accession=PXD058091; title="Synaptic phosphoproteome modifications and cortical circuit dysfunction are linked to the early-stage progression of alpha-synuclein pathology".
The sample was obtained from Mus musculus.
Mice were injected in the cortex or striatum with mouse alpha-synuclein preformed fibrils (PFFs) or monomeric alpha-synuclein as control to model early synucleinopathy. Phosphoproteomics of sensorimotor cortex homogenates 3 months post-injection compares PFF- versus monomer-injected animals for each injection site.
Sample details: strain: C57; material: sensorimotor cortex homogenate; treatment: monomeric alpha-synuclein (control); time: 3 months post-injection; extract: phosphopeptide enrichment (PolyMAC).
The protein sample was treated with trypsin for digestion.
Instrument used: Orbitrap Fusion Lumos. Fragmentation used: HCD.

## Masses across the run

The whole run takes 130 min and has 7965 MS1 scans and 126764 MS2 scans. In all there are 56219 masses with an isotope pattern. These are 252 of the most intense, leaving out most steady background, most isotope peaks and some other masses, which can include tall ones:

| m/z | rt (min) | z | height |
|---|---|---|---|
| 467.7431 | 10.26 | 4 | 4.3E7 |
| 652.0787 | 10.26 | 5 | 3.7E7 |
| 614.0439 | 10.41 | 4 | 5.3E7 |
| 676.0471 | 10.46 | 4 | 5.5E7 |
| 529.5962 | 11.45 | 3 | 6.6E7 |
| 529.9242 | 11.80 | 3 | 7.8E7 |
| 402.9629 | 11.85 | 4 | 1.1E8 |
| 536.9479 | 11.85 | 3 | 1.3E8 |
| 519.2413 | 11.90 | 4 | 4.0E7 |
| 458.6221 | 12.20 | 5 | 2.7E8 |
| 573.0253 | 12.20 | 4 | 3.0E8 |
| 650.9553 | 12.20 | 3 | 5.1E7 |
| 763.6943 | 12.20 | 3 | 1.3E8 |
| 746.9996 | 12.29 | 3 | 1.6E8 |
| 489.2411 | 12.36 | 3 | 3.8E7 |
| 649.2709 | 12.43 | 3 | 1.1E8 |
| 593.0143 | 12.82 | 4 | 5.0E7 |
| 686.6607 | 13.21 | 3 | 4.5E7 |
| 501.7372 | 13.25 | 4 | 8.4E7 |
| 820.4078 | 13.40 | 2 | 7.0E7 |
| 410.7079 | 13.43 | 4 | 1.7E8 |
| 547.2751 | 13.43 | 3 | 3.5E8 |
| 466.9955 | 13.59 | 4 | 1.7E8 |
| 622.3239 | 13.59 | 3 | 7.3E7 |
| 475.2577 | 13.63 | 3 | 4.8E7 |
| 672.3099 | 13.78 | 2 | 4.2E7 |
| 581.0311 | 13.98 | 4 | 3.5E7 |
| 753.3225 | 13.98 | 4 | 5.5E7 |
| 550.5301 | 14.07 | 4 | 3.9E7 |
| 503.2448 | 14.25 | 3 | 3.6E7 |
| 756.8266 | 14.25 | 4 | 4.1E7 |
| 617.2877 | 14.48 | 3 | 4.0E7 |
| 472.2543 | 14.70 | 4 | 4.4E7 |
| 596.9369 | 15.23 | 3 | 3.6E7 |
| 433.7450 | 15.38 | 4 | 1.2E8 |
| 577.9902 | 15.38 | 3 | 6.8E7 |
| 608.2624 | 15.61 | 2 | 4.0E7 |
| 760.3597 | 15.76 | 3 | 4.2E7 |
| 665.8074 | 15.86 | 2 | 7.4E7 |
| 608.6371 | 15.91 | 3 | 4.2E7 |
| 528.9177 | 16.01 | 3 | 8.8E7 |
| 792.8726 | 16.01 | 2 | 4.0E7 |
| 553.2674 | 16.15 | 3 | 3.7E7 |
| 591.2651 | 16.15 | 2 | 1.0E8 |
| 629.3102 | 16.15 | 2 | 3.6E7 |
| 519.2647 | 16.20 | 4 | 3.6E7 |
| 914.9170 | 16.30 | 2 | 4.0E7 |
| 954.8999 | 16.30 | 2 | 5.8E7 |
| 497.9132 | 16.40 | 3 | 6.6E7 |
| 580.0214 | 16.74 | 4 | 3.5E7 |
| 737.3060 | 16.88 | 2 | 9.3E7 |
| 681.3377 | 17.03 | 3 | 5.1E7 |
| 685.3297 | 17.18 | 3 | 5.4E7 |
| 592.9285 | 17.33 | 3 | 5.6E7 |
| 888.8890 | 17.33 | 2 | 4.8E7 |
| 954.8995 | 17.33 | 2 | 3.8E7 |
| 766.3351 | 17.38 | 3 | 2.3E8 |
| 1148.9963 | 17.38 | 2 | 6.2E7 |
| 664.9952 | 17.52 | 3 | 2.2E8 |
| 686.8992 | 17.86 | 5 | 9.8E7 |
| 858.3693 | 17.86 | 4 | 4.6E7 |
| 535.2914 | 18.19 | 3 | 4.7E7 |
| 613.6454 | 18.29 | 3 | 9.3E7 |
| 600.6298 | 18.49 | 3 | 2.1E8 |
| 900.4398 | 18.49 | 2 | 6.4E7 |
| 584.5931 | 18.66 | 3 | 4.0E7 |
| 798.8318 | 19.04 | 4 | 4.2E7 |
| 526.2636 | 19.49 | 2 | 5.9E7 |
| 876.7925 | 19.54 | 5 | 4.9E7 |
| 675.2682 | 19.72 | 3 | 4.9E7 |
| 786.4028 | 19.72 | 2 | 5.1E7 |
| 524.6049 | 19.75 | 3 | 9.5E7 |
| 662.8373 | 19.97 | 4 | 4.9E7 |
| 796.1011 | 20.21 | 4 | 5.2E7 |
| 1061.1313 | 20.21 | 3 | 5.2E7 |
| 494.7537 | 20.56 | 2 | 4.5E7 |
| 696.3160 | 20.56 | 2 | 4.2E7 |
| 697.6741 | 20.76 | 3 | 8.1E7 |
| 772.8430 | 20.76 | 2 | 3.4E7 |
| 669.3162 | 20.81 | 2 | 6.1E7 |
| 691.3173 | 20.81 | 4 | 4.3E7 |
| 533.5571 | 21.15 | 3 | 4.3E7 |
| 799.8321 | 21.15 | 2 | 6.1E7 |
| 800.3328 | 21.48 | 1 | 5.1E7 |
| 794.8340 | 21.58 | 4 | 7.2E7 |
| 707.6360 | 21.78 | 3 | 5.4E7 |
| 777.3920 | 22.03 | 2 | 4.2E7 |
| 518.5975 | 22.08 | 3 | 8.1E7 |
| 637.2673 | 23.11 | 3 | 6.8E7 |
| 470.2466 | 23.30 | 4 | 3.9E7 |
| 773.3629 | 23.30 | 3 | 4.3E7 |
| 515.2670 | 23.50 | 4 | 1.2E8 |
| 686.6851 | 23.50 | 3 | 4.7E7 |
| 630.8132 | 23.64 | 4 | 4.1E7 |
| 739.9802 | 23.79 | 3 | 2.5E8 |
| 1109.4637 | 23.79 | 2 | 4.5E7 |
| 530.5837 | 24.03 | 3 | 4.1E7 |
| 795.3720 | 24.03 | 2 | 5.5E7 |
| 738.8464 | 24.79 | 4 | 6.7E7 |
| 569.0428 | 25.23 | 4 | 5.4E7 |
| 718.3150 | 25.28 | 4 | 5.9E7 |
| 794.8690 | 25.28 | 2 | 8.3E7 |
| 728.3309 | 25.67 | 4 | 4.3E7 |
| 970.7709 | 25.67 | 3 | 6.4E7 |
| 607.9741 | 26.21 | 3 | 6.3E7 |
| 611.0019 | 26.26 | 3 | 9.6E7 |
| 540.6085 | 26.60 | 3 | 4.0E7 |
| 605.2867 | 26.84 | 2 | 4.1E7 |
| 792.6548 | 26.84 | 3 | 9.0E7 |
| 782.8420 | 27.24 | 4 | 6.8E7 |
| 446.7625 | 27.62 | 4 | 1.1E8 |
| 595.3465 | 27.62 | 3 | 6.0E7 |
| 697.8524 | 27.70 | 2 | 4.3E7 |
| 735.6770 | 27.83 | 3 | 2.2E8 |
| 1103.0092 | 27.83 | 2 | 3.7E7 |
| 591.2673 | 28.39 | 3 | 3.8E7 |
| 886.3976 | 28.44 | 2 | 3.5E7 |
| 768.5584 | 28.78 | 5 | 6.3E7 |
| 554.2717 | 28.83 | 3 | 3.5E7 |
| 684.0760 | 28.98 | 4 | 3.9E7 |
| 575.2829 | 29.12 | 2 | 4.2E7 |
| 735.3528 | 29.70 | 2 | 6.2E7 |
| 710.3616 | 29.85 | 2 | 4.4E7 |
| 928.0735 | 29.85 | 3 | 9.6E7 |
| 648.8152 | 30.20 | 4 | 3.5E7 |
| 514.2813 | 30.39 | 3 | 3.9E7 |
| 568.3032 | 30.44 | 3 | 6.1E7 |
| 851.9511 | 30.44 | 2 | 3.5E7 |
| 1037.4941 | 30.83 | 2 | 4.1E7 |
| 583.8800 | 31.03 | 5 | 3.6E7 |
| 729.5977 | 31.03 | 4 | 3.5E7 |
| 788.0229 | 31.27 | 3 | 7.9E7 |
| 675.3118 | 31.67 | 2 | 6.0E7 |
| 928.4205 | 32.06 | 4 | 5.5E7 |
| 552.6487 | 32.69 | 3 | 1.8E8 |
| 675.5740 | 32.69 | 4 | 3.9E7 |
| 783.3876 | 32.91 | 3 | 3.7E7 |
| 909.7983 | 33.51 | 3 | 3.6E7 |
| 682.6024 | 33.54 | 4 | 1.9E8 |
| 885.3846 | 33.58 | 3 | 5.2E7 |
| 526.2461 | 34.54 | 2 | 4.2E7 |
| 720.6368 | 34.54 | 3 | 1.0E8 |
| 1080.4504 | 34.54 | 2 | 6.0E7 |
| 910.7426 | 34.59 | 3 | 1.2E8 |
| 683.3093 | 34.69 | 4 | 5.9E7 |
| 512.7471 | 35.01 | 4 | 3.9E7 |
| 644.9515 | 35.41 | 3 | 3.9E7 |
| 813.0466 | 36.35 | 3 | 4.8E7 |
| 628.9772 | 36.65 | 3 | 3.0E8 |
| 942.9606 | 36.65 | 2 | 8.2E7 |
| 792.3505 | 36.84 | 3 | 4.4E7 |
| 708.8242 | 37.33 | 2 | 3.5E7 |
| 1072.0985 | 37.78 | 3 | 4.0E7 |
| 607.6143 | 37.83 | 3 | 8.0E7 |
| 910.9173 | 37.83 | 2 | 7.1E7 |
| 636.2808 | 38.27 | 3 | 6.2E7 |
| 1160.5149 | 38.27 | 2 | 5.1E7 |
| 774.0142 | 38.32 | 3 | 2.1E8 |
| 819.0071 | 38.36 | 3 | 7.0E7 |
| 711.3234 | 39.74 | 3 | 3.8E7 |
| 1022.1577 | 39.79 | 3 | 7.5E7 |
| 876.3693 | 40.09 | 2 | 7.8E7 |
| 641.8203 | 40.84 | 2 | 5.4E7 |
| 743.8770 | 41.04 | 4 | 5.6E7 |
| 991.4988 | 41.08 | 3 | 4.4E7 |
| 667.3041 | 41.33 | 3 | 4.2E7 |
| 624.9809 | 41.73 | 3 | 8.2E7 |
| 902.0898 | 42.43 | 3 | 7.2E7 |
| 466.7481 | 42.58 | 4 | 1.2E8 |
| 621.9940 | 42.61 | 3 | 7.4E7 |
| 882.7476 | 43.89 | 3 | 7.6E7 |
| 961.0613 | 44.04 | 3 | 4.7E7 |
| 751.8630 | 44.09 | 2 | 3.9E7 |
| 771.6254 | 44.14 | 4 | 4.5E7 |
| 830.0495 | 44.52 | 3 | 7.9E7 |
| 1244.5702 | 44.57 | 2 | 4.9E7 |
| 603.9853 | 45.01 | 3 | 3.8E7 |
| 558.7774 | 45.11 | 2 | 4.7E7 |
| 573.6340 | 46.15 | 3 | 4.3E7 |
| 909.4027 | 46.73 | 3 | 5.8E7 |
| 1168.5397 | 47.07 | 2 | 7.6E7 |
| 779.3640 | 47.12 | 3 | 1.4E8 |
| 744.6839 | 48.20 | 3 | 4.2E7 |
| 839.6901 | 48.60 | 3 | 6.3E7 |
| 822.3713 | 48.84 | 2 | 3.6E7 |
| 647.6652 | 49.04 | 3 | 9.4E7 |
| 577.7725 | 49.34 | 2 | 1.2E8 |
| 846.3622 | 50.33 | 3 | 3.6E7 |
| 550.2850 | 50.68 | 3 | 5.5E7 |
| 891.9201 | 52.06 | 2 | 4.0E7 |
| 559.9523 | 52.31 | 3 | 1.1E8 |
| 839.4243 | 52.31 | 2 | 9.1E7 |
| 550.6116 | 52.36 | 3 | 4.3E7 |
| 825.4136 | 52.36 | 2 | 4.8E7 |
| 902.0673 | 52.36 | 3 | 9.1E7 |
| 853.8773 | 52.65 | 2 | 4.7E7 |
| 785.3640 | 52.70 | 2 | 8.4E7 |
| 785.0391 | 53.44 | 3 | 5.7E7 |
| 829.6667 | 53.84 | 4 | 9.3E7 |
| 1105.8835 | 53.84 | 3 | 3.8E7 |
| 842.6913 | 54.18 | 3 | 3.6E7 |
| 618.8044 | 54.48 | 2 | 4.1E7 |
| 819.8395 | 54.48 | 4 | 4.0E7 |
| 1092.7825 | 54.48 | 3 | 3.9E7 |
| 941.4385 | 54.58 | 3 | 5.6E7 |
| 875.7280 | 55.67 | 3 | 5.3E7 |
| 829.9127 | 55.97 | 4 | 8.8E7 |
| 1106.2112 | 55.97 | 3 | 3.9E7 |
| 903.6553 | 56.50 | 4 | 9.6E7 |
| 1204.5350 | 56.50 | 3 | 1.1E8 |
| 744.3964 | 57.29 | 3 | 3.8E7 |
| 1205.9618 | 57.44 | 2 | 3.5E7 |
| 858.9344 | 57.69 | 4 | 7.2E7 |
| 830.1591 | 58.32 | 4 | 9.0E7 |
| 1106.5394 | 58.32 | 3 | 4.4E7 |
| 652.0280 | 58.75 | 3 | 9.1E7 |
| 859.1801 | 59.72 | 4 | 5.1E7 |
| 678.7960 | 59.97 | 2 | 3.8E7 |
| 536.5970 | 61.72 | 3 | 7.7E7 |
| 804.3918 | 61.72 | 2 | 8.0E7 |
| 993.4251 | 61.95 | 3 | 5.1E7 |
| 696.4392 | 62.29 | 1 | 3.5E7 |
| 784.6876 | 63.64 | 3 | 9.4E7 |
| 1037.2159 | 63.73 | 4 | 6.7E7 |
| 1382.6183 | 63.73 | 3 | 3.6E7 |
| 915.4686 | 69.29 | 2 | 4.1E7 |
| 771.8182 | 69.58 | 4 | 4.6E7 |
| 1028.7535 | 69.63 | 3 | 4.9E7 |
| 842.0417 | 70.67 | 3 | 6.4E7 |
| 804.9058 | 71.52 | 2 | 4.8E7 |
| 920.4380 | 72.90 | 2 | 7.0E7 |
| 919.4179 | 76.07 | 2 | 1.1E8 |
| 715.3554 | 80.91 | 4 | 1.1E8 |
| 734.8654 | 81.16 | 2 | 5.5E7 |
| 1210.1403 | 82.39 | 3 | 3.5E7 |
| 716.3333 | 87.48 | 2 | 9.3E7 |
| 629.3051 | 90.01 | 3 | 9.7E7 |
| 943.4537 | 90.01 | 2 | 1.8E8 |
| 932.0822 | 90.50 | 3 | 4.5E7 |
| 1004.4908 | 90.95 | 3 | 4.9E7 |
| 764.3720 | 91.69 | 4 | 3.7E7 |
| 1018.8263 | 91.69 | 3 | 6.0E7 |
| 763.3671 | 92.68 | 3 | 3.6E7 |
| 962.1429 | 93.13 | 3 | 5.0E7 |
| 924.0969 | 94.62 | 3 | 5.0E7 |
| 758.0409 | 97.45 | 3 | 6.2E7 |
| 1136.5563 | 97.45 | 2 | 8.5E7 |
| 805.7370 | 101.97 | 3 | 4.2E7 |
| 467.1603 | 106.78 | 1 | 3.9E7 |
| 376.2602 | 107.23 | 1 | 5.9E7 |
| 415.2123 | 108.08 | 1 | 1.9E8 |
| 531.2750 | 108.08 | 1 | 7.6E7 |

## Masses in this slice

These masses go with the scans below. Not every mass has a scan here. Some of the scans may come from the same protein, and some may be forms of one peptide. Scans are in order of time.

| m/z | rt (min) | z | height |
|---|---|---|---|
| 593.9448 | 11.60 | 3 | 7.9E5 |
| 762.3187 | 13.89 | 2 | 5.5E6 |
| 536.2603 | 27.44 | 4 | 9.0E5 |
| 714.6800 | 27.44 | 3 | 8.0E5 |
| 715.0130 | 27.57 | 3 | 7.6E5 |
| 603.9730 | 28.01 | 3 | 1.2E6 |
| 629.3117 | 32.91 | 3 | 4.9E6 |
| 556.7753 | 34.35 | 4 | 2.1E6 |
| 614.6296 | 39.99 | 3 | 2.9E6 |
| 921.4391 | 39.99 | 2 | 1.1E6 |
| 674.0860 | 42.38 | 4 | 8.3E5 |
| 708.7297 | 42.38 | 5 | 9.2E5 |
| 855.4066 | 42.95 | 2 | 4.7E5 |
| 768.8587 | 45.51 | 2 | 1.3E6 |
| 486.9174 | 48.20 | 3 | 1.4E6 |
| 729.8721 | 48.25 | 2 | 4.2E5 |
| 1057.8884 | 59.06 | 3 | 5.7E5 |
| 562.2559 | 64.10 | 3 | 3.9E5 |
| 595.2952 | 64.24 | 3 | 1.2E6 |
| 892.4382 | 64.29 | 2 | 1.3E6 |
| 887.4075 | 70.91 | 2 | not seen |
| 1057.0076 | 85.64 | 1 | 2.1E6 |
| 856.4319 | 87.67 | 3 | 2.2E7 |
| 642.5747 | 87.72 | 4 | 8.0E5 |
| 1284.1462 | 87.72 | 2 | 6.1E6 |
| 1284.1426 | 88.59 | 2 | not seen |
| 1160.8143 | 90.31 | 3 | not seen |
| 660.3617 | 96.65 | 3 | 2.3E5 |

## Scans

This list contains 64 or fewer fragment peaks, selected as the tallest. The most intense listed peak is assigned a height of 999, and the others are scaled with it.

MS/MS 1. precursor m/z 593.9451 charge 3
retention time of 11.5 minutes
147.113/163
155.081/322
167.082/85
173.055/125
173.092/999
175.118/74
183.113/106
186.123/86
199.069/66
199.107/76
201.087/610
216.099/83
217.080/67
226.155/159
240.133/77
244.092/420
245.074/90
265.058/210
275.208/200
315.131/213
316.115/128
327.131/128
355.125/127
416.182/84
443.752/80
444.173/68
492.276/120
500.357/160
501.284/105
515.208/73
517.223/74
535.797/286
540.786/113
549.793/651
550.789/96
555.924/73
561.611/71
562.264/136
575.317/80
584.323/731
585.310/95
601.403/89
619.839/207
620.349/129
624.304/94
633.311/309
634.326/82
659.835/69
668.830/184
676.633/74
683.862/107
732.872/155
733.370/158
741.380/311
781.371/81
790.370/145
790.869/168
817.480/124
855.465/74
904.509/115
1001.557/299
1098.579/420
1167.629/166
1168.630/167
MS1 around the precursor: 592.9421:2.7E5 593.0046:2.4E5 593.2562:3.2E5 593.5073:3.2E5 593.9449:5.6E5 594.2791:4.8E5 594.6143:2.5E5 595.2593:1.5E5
Call: AEDGAAPS[Phospho]PSSETPKKK, probability 99%
From: Myristoylated alanine-rich C-kinase substrate (Marcks, P26645)
Fragment ions: 147.113 y1 | 275.208 y2 | 500.357 y4 | 601.403 y5 | 817.480 y7 | 904.509 y8 | 1001.557 y9 | 501.284 y9(2+) | 633.311 y11(2+) | 668.830 y12(2+) | 790.370 y15(2+) | 201.087 b2 | 316.115 b3 | 444.173 b5 | 515.208 b6 | 443.752 y8-H2O(2+) | 492.276 y9-H2O(2+) | 535.797 y10-H3PO4(2+) | 1167.629 y11-H3PO4 | 584.323 y11-H3PO4(2+) | 624.304 y11-H2O(2+) | 619.839 y12-H3PO4(2+) | 683.862 y14-H3PO4(2+) | 741.380 y15-H3PO4(2+) | 781.371 y15-H2O(2+) | 355.125 b4-H2O | 173.092 a2 | 173.055 int DG | 199.069 int SE-H2O | 199.107 int TP | 217.080 int SE | 226.155 int PK | 240.133 int AAP | 244.092 int DGA | 265.058 int PS[Phospho] | 315.131 int DGAA | 790.869 y15(2+) M+1 | 1168.630 y11-H3PO4 M+1

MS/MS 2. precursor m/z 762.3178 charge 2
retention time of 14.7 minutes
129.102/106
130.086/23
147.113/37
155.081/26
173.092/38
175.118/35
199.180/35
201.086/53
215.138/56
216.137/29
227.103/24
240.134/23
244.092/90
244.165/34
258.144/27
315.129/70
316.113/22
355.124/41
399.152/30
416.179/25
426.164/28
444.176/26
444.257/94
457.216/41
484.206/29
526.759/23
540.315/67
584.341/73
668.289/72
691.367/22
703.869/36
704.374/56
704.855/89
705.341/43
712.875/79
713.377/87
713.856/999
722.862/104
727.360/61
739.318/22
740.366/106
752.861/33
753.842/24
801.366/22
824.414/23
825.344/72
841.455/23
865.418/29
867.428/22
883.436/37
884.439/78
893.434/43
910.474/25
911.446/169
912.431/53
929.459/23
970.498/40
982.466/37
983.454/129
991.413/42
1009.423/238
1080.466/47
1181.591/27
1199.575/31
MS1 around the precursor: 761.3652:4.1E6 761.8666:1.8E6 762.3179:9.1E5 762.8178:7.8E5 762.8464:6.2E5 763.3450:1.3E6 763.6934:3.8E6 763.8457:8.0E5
Call: AEDGAAPSPSSET[Phospho]PK, probability 50% or AEDGAAPSPSS[Phospho]ETPK, probability 30% or AEDGAAPSPS[Phospho]SETPK, probability 20%
From: Myristoylated alanine-rich C-kinase substrate (Marcks, P26645)
Fragment ions, taking the likeliest candidate: 147.113 y1 | 244.165 y2 | 825.344 y7 | 1009.423 y9 | 1080.466 y10 | 201.086 b2 | 316.113 b3 | 444.176 b5 | 129.102 y1-H2O | 130.086 y1-NH3 | 727.360 y7-H3PO4 | 911.446 y9-H3PO4 | 991.413 y9-H2O | 355.124 b4-H2O | 426.164 b5-H2O | 173.092 a2 | 416.179 a5 | 240.134 int AAP | 244.092 int DGA | 315.129 int DGAA

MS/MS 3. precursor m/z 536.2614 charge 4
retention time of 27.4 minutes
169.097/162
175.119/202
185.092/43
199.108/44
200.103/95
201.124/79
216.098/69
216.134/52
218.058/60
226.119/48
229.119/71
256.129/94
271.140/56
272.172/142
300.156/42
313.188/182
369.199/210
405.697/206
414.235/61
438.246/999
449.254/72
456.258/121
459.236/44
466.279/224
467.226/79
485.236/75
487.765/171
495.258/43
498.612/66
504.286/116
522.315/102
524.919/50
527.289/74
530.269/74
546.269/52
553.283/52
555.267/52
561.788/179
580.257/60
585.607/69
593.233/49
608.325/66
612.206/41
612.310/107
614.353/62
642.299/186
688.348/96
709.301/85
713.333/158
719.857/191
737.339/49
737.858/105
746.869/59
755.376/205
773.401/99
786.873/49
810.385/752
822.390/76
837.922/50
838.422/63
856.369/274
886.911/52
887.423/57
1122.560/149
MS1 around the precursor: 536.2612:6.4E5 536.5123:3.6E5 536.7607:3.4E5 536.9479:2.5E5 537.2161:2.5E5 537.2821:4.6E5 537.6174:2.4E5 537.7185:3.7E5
Call: AAGAVEAVC[Carbamidomethyl]TGHTGKVS[Phospho]PPPR, probability 95%
From: Serine/threonine-protein phosphatase 6 regulatory subunit 2 (Ppp6r2, Q8R3Q2)
Fragment ions: 175.119 y1 | 272.172 y2 | 466.279 y4 | 459.236 y8(2+) | 737.339 y13(2+) | 786.873 y14(2+) | 524.919 y14(3+) | 822.390 y15(2+) | 886.911 y16(2+) | 200.103 b3 | 271.140 b4 | 755.376 b16(2+) | 449.254 y4-NH3 | 688.348 y13-H3PO4(2+) | 773.401 y15-H3PO4(2+) | 837.922 y16-H3PO4(2+) | 746.869 b16-NH3(2+) | 838.422 b18-H3PO4(2+) | 300.156 int AVE

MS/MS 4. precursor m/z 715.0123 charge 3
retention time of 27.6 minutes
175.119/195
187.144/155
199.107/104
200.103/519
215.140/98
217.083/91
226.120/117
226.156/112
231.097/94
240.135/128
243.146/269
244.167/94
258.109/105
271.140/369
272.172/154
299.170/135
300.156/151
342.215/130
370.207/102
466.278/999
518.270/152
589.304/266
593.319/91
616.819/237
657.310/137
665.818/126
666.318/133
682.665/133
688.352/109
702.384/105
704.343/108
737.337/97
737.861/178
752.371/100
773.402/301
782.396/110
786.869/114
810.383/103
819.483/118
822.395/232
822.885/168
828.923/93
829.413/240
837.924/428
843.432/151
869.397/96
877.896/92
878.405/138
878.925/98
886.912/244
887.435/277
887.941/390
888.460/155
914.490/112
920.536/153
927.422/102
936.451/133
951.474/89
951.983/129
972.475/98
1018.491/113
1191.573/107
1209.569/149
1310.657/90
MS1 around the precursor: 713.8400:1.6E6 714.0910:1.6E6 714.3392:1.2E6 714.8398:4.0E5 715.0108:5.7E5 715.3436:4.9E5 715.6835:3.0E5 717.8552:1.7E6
Call: AAGAVEAVC[Carbamidomethyl]TGHTGKVS[Phospho]PPPR at M+1, probability 98%
From: Serine/threonine-protein phosphatase 6 regulatory subunit 2 (Ppp6r2, Q8R3Q2)
Fragment ions: 175.119 y1 | 272.172 y2 | 466.278 y4 | 737.337 y13(2+) | 786.869 y14(2+) | 822.395 y15(2+) | 886.912 y16(2+) | 936.451 y17(2+) | 200.103 b3 | 271.140 b4 | 370.207 b5 | 819.483 y8-H3PO4 | 920.536 y9-H3PO4 | 688.352 y13-H3PO4(2+) | 773.402 y15-H3PO4(2+) | 837.924 y16-H3PO4(2+) | 877.896 y16-H2O(2+) | 951.474 y19-H3PO4(2+) | 878.405 b18-H2O(2+) | 927.422 b19-NH3(2+) | 243.146 a4 | 342.215 a5 | 299.170 int AGAV | 300.156 int AVE | 951.983 y19-H3PO4(2+) M+1

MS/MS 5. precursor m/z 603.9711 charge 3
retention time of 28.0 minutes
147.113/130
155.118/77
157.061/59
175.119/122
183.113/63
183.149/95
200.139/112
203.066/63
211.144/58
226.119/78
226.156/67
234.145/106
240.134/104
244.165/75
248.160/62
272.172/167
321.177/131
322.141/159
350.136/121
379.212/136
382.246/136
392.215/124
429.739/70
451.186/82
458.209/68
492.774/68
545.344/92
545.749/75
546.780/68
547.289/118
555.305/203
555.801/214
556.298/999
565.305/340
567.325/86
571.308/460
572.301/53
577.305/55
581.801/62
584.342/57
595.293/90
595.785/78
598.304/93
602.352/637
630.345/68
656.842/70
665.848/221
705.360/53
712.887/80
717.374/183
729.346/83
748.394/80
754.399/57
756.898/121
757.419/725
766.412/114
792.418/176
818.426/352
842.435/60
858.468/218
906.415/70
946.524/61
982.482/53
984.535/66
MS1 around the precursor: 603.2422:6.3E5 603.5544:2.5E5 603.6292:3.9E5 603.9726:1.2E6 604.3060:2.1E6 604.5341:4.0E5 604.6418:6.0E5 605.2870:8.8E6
Call: KAS[Phospho]LPASEKTDPLASSK, probability 98%
From: G protein-regulated inducer of neurite outgrowth 1 (Gprin1, Q3UNH4)
Fragment ions: 147.113 y1 | 234.145 y2 | 321.177 y3 | 392.215 y4 | 602.352 y6 | 717.374 y7 | 818.426 y8 | 946.524 y9 | 581.801 y11(2+) | 665.848 y13(2+) | 200.139 b2 | 584.342 y6-H2O | 656.842 y13-H2O(2+) | 756.898 y15-H3PO4(2+) | 792.418 y16-H3PO4(2+) | 183.113 b2-NH3 | 382.246 b4-H3PO4 | 766.412 b8-H3PO4 | 571.308 precursor-H3PO4(3+) | 183.149 int LP-CO | 211.144 int LP

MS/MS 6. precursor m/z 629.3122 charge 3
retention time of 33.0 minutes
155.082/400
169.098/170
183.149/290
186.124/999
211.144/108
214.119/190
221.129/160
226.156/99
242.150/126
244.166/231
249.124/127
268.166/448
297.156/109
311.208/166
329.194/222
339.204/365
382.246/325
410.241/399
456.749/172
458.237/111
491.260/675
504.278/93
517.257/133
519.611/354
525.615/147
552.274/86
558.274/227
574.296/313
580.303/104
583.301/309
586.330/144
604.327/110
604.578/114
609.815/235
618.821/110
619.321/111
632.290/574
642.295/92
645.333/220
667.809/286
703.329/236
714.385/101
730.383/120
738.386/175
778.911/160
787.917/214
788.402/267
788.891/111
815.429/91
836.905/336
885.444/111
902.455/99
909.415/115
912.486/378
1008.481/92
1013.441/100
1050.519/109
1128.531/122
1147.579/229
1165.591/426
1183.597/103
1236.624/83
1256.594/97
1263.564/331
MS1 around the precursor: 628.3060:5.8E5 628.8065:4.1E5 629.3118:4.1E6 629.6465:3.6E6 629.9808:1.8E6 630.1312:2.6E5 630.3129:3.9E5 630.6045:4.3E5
Call: NVPGLAAPSS[Phospho]PTQKEGPR, probability 95%
From: Serine/threonine-protein phosphatase 6 regulatory subunit 2 (Ppp6r2, Q8R3Q2)
Fragment ions: 329.194 y3 | 458.237 y4 | 586.330 y5 | 714.385 y6 | 815.429 y7 | 912.486 y8 | 456.749 y8(2+) | 1263.564 y11 | 632.290 y11(2+) | 667.809 y12(2+) | 703.329 y13(2+) | 836.905 y16(2+) | 558.274 y16(3+) | 214.119 b2 | 491.260 y9-H3PO4(2+) | 1165.591 y11-H3PO4 | 583.301 y11-H3PO4(2+) | 1236.624 y12-H3PO4 | 618.821 y12-H3PO4(2+) | 787.917 y16-H3PO4(2+) | 730.383 b15-H3PO4(2+) | 186.124 a2 | 155.082 int PG | 169.098 int AP | 242.150 int GLA | 268.166 int PGL | 339.204 int PGLA | 410.241 int PGLAA | 619.321 y12-H3PO4(2+) M+1

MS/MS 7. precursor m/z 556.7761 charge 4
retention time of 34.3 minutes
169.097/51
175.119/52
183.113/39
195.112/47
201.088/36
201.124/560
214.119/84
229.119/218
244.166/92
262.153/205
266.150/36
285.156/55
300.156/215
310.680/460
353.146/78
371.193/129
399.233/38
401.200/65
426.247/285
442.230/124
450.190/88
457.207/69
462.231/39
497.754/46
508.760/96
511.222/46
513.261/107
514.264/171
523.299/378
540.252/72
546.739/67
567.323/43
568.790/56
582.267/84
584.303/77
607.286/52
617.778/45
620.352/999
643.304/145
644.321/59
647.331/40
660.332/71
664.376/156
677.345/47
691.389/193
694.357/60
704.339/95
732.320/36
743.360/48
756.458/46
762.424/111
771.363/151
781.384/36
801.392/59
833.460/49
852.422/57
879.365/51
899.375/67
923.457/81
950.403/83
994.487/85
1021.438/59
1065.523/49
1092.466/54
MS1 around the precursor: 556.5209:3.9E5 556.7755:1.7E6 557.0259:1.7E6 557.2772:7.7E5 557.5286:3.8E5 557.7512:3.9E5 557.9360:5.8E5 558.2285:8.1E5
Call: DLAAAAAQKS[Phospho]PSAEAAAPPPGPR, probability 80% or DLAAAAAQKSPS[Phospho]AEAAAPPPGPR, probability 15%
From: G protein-regulated inducer of neurite outgrowth 1 (Gprin1, Q3UNH4)
Fragment ions, taking the likeliest candidate: 175.119 y1 | 426.247 y4 | 523.299 y5 | 262.153 y5(2+) | 620.352 y6 | 310.680 y6(2+) | 691.389 y7 | 762.424 y8 | 833.460 y9 | 229.119 b2 | 300.156 b3 | 371.193 b4 | 442.230 b5 | 584.303 b7 | 508.760 y11-NH3(2+) | 694.357 b8-H2O | 647.331 b14-H3PO4(2+) | 201.124 a2 | 169.097 int AP | 195.112 int PP | 201.088 int AE | 214.119 int AAA | 266.150 int APP | 285.156 int AAAA | 399.233 int AAQK

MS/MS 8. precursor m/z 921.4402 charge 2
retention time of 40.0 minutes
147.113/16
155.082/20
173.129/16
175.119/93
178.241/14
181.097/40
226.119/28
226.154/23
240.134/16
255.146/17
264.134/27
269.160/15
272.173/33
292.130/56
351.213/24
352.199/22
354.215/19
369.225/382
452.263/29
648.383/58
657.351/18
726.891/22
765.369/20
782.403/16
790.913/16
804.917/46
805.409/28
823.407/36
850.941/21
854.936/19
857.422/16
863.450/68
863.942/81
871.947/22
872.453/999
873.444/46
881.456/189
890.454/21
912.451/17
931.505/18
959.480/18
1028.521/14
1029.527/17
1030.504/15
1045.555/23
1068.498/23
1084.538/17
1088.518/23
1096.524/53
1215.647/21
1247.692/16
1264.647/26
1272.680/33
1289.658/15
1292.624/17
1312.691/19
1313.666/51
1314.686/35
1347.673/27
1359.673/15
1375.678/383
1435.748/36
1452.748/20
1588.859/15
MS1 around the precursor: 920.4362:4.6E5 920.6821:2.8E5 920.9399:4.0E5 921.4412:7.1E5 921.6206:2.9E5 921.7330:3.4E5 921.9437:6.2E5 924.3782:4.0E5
Call: YQYGGLNSGRPVT[Phospho]PPR, probability 99%
From: Serine/threonine-protein phosphatase PP1-beta catalytic subunit (Ppp1cb, P62141)
Fragment ions: 175.119 y1 | 272.173 y2 | 369.225 y3 | 959.480 y8 | 292.130 b2 | 1096.524 b10 | 1292.624 b12 | 255.146 y2-NH3 | 351.213 y3-H2O | 352.199 y3-NH3 | 452.263 y4-H3PO4 | 648.383 y6-H3PO4 | 1028.521 y9-H2O | 1452.748 y14-H3PO4 | 726.891 y14-H3PO4(2+) | 790.913 y15-H3PO4(2+) | 1375.678 b13-H3PO4 | 264.134 a2 | 1264.647 a12 | 872.453 precursor-H3PO4(2+) | 912.451 precursor-H2O(2+) | 1029.527 y9-H2O M+1

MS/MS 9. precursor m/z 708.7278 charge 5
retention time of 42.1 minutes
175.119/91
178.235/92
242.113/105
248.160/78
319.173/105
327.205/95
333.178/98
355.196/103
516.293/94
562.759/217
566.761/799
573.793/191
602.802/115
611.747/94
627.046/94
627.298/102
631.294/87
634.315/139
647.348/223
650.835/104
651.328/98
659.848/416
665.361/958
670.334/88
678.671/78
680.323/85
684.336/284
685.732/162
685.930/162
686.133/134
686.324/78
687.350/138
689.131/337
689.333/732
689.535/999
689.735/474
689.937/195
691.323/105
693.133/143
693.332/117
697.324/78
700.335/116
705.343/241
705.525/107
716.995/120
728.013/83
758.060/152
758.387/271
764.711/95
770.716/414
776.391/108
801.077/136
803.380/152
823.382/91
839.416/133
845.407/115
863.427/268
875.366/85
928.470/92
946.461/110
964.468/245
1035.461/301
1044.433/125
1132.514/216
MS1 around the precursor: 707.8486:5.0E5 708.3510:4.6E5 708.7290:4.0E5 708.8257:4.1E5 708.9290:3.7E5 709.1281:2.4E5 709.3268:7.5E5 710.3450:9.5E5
Call: RERPGS[Phospho]TGEGDLVSLRENDMKPPDNTDSASTK, probability 80% or RERPGST[Phospho]GEGDLVSLRENDMKPPDNTDSASTK, probability 10%
From: G protein-regulated inducer of neurite outgrowth 1 (Gprin1, Q3UNH4)
Fragment ions, taking the likeliest candidate: 248.160 y2 | 823.382 y8 | 1035.461 y10 | 1132.514 y11 | 566.761 y11(2+) | 611.747 b11(2+) | 716.995 b19(3+) | 803.380 b21(3+) | 691.323 y7-H2O | 333.178 b6-H3PO4(2+) | 562.759 b11-H3PO4(2+) | 689.131 precursor-H3PO4(5+) | 689.333 precursor-H3PO4(5+) M+1 | 689.535 precursor-H3PO4(5+) M+2 | 689.735 precursor-H3PO4(5+) M+3

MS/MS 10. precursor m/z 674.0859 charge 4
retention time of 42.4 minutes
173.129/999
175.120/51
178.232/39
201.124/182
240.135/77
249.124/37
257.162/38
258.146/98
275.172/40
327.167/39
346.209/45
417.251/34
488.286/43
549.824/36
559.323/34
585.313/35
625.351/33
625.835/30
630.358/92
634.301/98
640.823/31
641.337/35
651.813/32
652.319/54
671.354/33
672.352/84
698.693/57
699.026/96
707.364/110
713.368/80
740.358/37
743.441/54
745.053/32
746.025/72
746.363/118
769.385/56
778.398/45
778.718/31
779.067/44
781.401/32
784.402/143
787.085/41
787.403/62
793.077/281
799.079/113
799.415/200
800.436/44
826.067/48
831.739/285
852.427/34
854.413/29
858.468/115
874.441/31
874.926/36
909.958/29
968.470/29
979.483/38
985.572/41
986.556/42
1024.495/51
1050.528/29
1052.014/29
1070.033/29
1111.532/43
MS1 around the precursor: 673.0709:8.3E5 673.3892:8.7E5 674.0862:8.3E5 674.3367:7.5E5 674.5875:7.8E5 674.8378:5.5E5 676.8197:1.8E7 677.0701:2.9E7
Call: SIGSLPEREPSAS[Phospho]TSQKDLAAAAAQK, probability 20% or SIGS[Phospho]LPEREPSASTSQKDLAAAAAQK, probability 20% or SIGSLPEREPS[Phospho]ASTSQKDLAAAAAQK, probability 20% or SIGSLPEREPSASTS[Phospho]QKDLAAAAAQK, probability 15%
From: G protein-regulated inducer of neurite outgrowth 1 (Gprin1, Q3UNH4), if the peptide is right
Fragment ions, taking the likeliest candidate: 275.172 y2 | 346.209 y3 | 417.251 y4 | 488.286 y5 | 559.323 y6 | 630.358 y7 | 743.441 y8 | 858.468 y9 | 986.556 y10 | 746.025 y21(3+) | 831.739 y24(3+) | 201.124 b2 | 258.146 b3 | 257.162 y2-H2O | 854.413 y17-NH3(2+) | 240.135 b3-H2O | 327.167 b4-H2O | 173.129 a2 | 746.363 y21(3+) M+1

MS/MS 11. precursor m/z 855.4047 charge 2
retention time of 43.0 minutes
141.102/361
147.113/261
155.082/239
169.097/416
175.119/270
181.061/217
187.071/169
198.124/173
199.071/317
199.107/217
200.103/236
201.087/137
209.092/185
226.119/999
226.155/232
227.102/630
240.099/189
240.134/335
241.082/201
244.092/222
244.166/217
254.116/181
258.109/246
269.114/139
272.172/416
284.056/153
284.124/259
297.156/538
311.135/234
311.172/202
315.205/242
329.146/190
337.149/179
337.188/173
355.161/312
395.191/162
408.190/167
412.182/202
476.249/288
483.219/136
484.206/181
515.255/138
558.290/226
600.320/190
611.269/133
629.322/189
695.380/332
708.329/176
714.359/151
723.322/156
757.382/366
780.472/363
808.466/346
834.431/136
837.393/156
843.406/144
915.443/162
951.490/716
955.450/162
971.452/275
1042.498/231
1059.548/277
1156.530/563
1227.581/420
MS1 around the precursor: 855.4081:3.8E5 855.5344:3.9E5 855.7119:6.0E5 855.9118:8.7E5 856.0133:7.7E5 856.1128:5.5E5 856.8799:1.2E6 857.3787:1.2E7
Call: APGEQAGGAGAEGAAGGEPR, probability 90%
From: Myristoylated alanine-rich C-kinase substrate (Marcks, P26645)
Fragment ions: 175.119 y1 | 272.172 y2 | 515.255 y5 | 714.359 y8 | 843.406 y9 | 971.452 y11 | 1042.498 y12 | 1156.530 y14 | 1227.581 y15 | 169.097 b2 | 226.119 b3 | 355.161 b4 | 483.219 b5 | 611.269 b7 | 337.149 b4-H2O | 141.102 a2 | 198.124 a3 | 200.103 int AGA | 240.099 int GAE-H2O | 244.092 int GGE | 258.109 int GAE | 284.124 int PGE | 311.135 int EQA-H2O | 329.146 int EQA | 412.182 int PGEQ

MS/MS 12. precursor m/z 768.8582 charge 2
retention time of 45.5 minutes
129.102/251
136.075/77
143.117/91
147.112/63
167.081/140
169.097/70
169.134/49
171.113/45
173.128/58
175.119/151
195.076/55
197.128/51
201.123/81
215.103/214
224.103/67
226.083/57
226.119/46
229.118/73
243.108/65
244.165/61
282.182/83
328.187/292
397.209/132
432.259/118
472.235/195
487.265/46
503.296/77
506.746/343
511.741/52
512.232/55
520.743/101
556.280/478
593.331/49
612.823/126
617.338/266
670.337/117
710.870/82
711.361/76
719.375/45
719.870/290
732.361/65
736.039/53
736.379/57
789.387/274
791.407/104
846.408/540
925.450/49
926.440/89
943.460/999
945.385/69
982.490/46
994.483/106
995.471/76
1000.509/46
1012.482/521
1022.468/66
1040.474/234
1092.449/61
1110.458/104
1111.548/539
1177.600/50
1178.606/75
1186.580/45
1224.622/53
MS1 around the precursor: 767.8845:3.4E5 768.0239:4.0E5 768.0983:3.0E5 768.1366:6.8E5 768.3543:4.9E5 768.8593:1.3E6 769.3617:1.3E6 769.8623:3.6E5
Call: VDIVS[Phospho]PGGDNAGSLR, probability 99%
From: G protein-regulated inducer of neurite outgrowth 1 (Gprin1, Q3UNH4)
Fragment ions: 175.119 y1 | 432.259 y4 | 503.296 y5 | 617.338 y6 | 732.361 y7 | 789.387 y8 | 846.408 y9 | 943.460 y10 | 472.235 y10(2+) | 1110.458 y11 | 215.103 b2 | 328.187 b3 | 925.450 y10-H2O | 926.440 y10-NH3 | 1012.482 y11-H3PO4 | 1092.449 y11-H2O | 506.746 y11-H3PO4(2+) | 1111.548 y12-H3PO4 | 556.280 y12-H3PO4(2+) | 612.823 y13-H3PO4(2+) | 670.337 y14-H3PO4(2+) | 593.331 b6-H3PO4 | 719.870 precursor-H3PO4(2+) | 173.128 int SL-CO | 201.123 int SL | 229.118 int DI | 243.108 int NAG

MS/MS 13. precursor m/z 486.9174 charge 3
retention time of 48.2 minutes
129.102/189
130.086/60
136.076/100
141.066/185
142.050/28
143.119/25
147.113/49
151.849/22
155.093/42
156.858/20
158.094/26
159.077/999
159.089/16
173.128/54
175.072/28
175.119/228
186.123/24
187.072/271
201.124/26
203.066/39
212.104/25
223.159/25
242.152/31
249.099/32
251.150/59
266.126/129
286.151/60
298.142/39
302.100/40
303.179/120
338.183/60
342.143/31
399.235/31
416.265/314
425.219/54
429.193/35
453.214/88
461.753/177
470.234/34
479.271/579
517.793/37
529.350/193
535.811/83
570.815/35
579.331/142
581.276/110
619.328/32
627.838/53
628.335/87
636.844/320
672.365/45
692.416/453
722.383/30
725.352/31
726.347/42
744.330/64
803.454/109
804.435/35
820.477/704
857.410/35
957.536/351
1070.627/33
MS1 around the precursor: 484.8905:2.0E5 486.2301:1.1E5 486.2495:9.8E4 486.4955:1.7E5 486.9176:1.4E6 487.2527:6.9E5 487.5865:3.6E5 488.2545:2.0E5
Call: DADSIHQYLLQR, probability 99%
From: Puromycin-sensitive aminopeptidase (Npepps, Q11011)
Fragment ions: 175.119 y1 | 303.179 y2 | 416.265 y3 | 529.350 y4 | 692.416 y5 | 820.477 y6 | 957.536 y7 | 479.271 y7(2+) | 1070.627 y8 | 535.811 y8(2+) | 579.331 y9(2+) | 636.844 y10(2+) | 672.365 y11(2+) | 187.072 b2 | 302.100 b3 | 158.094 y1-NH3 | 286.151 y2-NH3 | 399.235 y3-NH3 | 803.454 y6-NH3 | 570.815 y9-NH3(2+) | 627.838 y10-H2O(2+) | 628.335 y10-NH3(2+) | 159.077 a2 | 173.128 int SI-CO | 175.072 int DS-CO | 201.124 int SI | 203.066 int DS | 223.159 int IH-CO | 242.152 int LQ | 251.150 int IH | 266.126 int HQ | 338.183 int SIH | 429.193 int HQY | 453.214 int DSIH | 136.076 Y immonium

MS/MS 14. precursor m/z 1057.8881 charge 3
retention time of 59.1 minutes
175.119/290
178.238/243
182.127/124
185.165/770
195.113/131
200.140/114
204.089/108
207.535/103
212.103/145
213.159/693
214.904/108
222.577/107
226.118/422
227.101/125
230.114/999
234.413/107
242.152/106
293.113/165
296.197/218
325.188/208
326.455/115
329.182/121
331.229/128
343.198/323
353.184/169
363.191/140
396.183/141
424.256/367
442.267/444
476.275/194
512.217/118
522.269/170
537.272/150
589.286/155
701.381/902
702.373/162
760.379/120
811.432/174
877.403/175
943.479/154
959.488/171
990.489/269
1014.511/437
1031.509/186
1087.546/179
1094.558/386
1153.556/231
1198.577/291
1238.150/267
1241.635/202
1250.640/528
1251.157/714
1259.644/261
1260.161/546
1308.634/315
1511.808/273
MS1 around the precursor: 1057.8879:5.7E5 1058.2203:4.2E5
Call: VITQIPGATSPGKVET[Phospho]PSLQKEQPQLSEK at M+1, probability 40% or VITQIPGATS[Phospho]PGKVETPSLQKEQPQLSEK at M+1, probability 40% or VITQIPGAT[Phospho]SPGKVETPSLQKEQPQLSEK at M+1, probability 10%
From: G protein-regulated inducer of neurite outgrowth 1 (Gprin1, Q3UNH4)
Fragment ions, taking the likeliest candidate: 363.191 y3 | 476.275 y4 | 701.381 y6 | 1511.808 y13 | 1308.634 y24(2+) | 213.159 b2 | 442.267 b4 | 811.432 y7-H2O | 1259.644 y24-H3PO4(2+) | 296.197 b3-H2O | 424.256 b4-H2O | 185.165 a2 | 212.103 int GAT-H2O | 226.118 int PGA | 230.114 int GAT | 325.188 int ITQ-H2O | 329.182 int SLQ | 343.198 int ITQ

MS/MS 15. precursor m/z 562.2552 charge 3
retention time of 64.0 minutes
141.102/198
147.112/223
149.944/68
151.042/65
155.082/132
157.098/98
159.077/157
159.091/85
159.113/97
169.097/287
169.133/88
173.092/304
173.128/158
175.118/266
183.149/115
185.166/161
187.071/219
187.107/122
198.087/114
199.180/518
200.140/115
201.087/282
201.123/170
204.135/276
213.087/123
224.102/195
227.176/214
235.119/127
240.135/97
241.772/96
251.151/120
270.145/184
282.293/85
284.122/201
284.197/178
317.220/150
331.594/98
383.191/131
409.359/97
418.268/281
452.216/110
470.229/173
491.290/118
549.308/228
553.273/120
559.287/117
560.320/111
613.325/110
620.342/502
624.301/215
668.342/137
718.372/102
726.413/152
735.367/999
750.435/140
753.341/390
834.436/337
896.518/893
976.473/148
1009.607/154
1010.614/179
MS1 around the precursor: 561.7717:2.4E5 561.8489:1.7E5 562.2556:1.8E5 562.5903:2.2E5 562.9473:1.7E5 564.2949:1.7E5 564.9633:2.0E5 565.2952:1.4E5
Call: AETVS[Phospho]PGEVDAMTLGK, probability 70% or AET[Phospho]VSPGEVDAMTLGK, probability 30%
From: G protein-regulated inducer of neurite outgrowth 1 (Gprin1, Q3UNH4)
Fragment ions, taking the likeliest candidate: 147.112 y1 | 204.135 y2 | 317.220 y3 | 159.113 y3(2+) | 418.268 y4 | 549.308 y5 | 620.342 y6 | 735.367 y7 | 834.436 y8 | 559.287 y11(2+) | 201.087 b2 | 187.107 y2-NH3 | 201.123 y4-NH3(2+) | 284.122 b3-H2O | 383.191 b4-H2O | 470.229 b5-H3PO4 | 624.301 b7-H3PO4 | 753.341 b8-H3PO4 | 173.092 a2 | 155.082 int PG | 159.077 int GE-CO | 187.071 int GE

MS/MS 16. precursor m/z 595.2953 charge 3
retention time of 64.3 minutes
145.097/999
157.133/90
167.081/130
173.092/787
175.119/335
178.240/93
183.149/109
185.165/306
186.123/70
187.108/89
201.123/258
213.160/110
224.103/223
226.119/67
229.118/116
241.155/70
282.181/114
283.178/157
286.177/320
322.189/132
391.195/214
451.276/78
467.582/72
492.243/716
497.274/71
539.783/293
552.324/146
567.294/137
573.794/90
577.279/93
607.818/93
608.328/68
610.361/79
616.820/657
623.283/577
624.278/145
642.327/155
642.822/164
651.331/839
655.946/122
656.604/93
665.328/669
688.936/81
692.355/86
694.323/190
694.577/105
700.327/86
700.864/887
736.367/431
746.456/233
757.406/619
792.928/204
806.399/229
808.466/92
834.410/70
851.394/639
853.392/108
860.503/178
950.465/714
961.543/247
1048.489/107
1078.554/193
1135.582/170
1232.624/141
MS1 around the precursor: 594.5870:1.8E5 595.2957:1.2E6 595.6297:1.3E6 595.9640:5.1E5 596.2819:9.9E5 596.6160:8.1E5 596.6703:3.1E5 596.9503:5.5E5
Call: TALVS[Phospho]PGKVDLMTSER, probability 99%
From: G protein-regulated inducer of neurite outgrowth 1 (Gprin1, Q3UNH4)
Fragment ions: 175.119 y1 | 391.195 y3 | 492.243 y4 | 623.283 y5 | 736.367 y6 | 851.394 y7 | 950.465 y8 | 1078.554 y9 | 539.783 y9(2+) | 1135.582 y10 | 1232.624 y11 | 616.820 y11(2+) | 700.327 y12(2+) | 806.399 y14(2+) | 173.092 b2 | 286.177 b3 | 834.410 b8 | 607.818 y11-H2O(2+) | 651.331 y12-H3PO4(2+) | 700.864 y13-H3PO4(2+) | 757.406 y14-H3PO4(2+) | 792.928 y15-H3PO4(2+) | 145.097 a2 | 185.165 int LV-CO | 186.123 int GK | 201.123 int DL-CO | 213.160 int LV | 229.118 int DL | 283.178 int PGK | 497.274 int PGKVD | 610.361 int PGKVDL

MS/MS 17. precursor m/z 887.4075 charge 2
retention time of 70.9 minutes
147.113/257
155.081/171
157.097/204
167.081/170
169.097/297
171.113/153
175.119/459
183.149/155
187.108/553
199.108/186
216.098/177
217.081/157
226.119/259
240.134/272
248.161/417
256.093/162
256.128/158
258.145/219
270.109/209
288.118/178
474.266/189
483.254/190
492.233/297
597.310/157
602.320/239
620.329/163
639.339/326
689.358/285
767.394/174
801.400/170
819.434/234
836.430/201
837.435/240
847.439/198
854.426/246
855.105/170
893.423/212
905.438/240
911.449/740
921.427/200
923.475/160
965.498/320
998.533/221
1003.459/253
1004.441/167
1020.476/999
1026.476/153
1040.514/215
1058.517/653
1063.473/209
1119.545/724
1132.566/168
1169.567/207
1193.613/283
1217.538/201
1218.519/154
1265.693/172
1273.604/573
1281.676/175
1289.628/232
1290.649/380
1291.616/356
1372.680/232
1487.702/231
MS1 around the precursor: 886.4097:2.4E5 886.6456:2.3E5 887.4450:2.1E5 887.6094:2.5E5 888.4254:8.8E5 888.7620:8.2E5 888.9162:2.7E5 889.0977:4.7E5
Call: VGTEGLVDS[Phospho]FSQGLER, probability 99%
From: Serine/threonine-protein phosphatase 6 regulatory subunit 2 (Ppp6r2, Q8R3Q2)
Fragment ions: 175.119 y1 | 474.266 y4 | 602.320 y5 | 689.358 y6 | 836.430 y7 | 157.097 b2 | 258.145 b3 | 905.438 y8-H3PO4 | 1020.476 y9-H3PO4 | 1119.545 y10-H3PO4 | 240.134 b3-H2O | 1372.680 b14-H3PO4 | 270.109 int GTE-H2O | 288.118 int GTE

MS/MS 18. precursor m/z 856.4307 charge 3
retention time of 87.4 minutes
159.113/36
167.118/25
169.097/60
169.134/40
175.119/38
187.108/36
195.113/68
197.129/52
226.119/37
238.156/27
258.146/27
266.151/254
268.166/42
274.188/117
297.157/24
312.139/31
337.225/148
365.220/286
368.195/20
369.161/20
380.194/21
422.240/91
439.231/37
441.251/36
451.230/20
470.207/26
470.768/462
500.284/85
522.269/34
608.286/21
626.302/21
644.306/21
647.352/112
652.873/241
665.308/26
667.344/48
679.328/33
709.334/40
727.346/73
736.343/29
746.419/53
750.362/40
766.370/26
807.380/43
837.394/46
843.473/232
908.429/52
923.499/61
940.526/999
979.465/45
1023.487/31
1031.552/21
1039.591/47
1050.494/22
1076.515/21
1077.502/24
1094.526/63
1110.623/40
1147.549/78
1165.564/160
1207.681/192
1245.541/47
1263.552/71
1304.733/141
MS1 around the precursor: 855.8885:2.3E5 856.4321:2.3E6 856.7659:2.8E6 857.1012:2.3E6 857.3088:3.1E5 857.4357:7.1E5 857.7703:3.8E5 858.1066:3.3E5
Call: SVATGPMT[Phospho]PQAAAPPAVPPVFPEVR, probability 95%
From: G protein-regulated inducer of neurite outgrowth 1 (Gprin1, Q3UNH4)
Fragment ions: 175.119 y1 | 274.188 y2 | 500.284 y4 | 647.352 y5 | 746.419 y6 | 843.473 y7 | 422.240 y7(2+) | 940.526 y8 | 470.768 y8(2+) | 1039.591 y9 | 1110.623 y10 | 1207.681 y11 | 1304.733 y12 | 652.873 y12(2+) | 187.108 b2 | 258.146 b3 | 644.306 b7 | 1263.552 b13 | 923.499 y8-NH3 | 169.097 b2-H2O | 626.302 b7-H2O | 727.346 b8-H3PO4 | 1023.487 b11-H3PO4 | 1094.526 b12-H3PO4 | 1165.564 b13-H3PO4 | 1245.541 b13-H2O | 159.113 a2 | 167.118 int PP-CO | 169.134 int VP-CO | 195.113 int PP | 197.129 int VP | 226.119 int PQ | 266.151 int APP | 268.166 int PAV | 297.157 int PQA | 365.220 int PPAV | 368.195 int PQAA | 439.231 int PQAAA | 441.251 int PPVF | 667.344 int PPVFPE

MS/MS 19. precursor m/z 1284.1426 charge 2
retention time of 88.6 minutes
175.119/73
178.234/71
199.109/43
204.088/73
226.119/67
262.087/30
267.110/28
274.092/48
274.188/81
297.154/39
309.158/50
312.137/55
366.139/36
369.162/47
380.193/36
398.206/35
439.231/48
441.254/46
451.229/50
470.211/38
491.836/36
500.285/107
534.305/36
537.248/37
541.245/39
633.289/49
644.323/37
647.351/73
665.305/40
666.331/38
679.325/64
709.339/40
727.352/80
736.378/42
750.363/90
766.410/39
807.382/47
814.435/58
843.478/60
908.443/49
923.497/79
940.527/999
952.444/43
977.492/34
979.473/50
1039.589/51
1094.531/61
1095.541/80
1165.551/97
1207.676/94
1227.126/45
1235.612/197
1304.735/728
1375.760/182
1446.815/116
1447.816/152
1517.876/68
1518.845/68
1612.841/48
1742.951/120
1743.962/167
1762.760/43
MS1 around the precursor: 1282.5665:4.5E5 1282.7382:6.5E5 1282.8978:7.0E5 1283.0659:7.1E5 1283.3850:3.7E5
Call: SVATGPMT[Phospho]PQAAAPPAVPPVFPEVR, probability 45% or S[Phospho]VATGPMTPQAAAPPAVPPVFPEVR, probability 45% or SVAT[Phospho]GPMTPQAAAPPAVPPVFPEVR, probability 10%
From: G protein-regulated inducer of neurite outgrowth 1 (Gprin1, Q3UNH4)
Fragment ions, taking the likeliest candidate: 175.119 y1 | 274.188 y2 | 500.285 y4 | 647.351 y5 | 843.478 y7 | 940.527 y8 | 1039.589 y9 | 1207.676 y11 | 1304.735 y12 | 1375.760 y13 | 1446.815 y14 | 1517.876 y15 | 1742.951 y17 | 923.497 y8-NH3 | 398.206 b5-H2O | 727.352 b8-H3PO4 | 952.444 b10-H3PO4 | 1094.531 b12-H3PO4 | 1165.551 b13-H3PO4 | 226.119 int PQ | 297.154 int PQA | 439.231 int PQAAA | 1095.541 b12-H3PO4 M+1 | 1447.816 y14 M+1 | 1743.962 y17 M+1

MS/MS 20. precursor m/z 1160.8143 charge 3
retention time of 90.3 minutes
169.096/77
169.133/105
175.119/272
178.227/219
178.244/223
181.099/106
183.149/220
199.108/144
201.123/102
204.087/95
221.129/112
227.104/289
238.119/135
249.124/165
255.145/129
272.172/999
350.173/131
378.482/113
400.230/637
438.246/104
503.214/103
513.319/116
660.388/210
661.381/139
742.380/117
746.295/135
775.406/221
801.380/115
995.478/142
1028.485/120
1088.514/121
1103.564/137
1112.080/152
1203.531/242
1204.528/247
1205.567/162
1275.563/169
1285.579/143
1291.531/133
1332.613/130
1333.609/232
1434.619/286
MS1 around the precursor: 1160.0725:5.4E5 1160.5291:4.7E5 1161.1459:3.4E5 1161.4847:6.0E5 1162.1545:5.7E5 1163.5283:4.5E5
Call: TFTPLPEFEQDEDDGEVTEDS[Phospho]DEDFIQPR, probability 90%
From: E3 ubiquitin-protein ligase TRIM33 (Trim33, Q99PP7)
Fragment ions: 175.119 y1 | 272.172 y2 | 400.230 y3 | 513.319 y4 | 660.388 y5 | 775.406 y6 | 249.124 b2 | 350.173 b3 | 1434.619 b12 | 255.145 y2-NH3 | 1088.514 y9-H3PO4 | 1203.531 y10-H3PO4 | 221.129 a2 | 181.099 int TP-H2O | 199.108 int TP | 201.123 int VT | 227.104 int PE | 503.214 int PEFE | 746.295 int PEFEQD | 1204.528 y10-H3PO4 M+1

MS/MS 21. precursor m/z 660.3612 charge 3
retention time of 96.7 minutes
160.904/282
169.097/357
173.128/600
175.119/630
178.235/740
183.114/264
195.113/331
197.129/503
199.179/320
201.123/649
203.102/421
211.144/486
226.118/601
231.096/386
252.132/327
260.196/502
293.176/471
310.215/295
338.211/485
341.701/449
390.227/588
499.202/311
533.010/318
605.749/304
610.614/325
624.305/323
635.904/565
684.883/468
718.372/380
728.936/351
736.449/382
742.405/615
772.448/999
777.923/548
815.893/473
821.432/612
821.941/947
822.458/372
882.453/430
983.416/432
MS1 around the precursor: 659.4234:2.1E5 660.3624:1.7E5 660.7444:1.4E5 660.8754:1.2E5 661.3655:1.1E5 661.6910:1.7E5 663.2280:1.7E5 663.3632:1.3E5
Call: [Gln->pyro-Glu]-QILSADLRS[Phospho]PVYLTVLK, probability 85%
From: Puromycin-sensitive aminopeptidase (Npepps, Q11011)
Fragment ions: 260.196 y2 | 736.449 y6 | 684.883 y11(2+) | 742.405 y12(2+) | 777.923 y13(2+) | 821.432 y14(2+) | 338.211 b3 | 635.904 y11-H3PO4(2+) | 728.936 y13-H3PO4(2+) | 772.448 y14-H3PO4(2+) | 197.129 a2 | 310.215 a3 | 821.941 y14(2+) M+1

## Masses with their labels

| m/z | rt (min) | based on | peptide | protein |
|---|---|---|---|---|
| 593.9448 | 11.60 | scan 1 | AEDGAAPS[Phospho]PSSETPKKK | Marcks |
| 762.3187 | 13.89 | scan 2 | AEDGAAPSPSSET[Phospho]PK (site uncertain) | Marcks |
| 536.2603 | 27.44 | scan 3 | AAGAVEAVC[Carbamidomethyl]TGHTGKVS[Phospho]PPPR | Ppp6r2 |
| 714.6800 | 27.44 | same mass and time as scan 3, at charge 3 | AAGAVEAVC[Carbamidomethyl]TGHTGKVS[Phospho]PPPR | Ppp6r2 |
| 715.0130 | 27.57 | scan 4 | AAGAVEAVC[Carbamidomethyl]TGHTGKVS[Phospho]PPPR at M+1 | Ppp6r2 |
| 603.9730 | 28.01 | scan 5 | KAS[Phospho]LPASEKTDPLASSK | Gprin1 |
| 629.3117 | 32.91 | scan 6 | NVPGLAAPSS[Phospho]PTQKEGPR | Ppp6r2 |
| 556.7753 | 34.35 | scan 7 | DLAAAAAQKS[Phospho]PSAEAAAPPPGPR (site uncertain) | Gprin1 |
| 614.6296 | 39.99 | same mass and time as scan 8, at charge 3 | YQYGGLNSGRPVT[Phospho]PPR | Ppp1cb |
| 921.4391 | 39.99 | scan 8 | YQYGGLNSGRPVT[Phospho]PPR | Ppp1cb |
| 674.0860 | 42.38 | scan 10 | SIGSLPEREPSAS[Phospho]TSQKDLAAAAAQK (only a guess) | Gprin1, if the peptide is right |
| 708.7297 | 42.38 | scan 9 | RERPGS[Phospho]TGEGDLVSLRENDMKPPDNTDSASTK (site uncertain) | Gprin1 |
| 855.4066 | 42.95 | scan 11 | APGEQAGGAGAEGAAGGEPR | Marcks |
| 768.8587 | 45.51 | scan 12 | VDIVS[Phospho]PGGDNAGSLR | Gprin1 |
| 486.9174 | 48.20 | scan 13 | DADSIHQYLLQR | Npepps |
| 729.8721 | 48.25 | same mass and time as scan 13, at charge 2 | DADSIHQYLLQR | Npepps |
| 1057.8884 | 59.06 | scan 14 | VITQIPGATSPGKVET[Phospho]PSLQKEQPQLSEK at M+1 (site uncertain) | Gprin1 |
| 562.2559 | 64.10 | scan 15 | AETVS[Phospho]PGEVDAMTLGK (site uncertain) | Gprin1 |
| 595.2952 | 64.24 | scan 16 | TALVS[Phospho]PGKVDLMTSER | Gprin1 |
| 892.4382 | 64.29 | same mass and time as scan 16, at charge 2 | TALVS[Phospho]PGKVDLMTSER | Gprin1 |
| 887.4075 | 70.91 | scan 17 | VGTEGLVDS[Phospho]FSQGLER | Ppp6r2 |
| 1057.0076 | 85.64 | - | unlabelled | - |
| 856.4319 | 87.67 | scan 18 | SVATGPMT[Phospho]PQAAAPPAVPPVFPEVR | Gprin1 |
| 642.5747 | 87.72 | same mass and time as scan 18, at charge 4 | SVATGPMT[Phospho]PQAAAPPAVPPVFPEVR | Gprin1 |
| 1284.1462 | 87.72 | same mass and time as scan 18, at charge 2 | SVATGPMT[Phospho]PQAAAPPAVPPVFPEVR | Gprin1 |
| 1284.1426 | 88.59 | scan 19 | SVATGPMT[Phospho]PQAAAPPAVPPVFPEVR (site uncertain) | Gprin1 |
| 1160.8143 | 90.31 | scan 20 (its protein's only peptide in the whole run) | TFTPLPEFEQDEDDGEVTEDS[Phospho]DEDFIQPR | Trim33 (rests on one peptide) |
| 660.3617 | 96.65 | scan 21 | [Gln->pyro-Glu]-QILSADLRS[Phospho]PVYLTVLK | Npepps |

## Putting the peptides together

- Scans 1, 2 and 11: 3 peptides of Myristoylated alanine-rich C-kinase substrate (Marcks, P26645). These scans cover residues 131-147 and 200-219 of its 309 residues.
- Scans 3, 4, 6 and 17: 3 peptides of Serine/threonine-protein phosphatase 6 regulatory subunit 2 (Ppp6r2, Q8R3Q2). These scans cover residues 281-296, 661-678 and 804-824 of its 923 residues.
- Scans 5, 7, 9, 12, 14, 15, 16, 18 and 19: 8 peptides of G protein-regulated inducer of neurite outgrowth 1 (Gprin1, Q3UNH4). These scans cover residues 178-192, 214-245, 466-482, 491-506, 515-530, 567-595, 682-704 and 788-812 of its 932 residues. Scan 10 may belong here too.
- Scans 13 and 21: 2 peptides of Puromycin-sensitive aminopeptidase (Npepps, Q11011). These scans cover residues 738-754 and 902-913 of its 920 residues.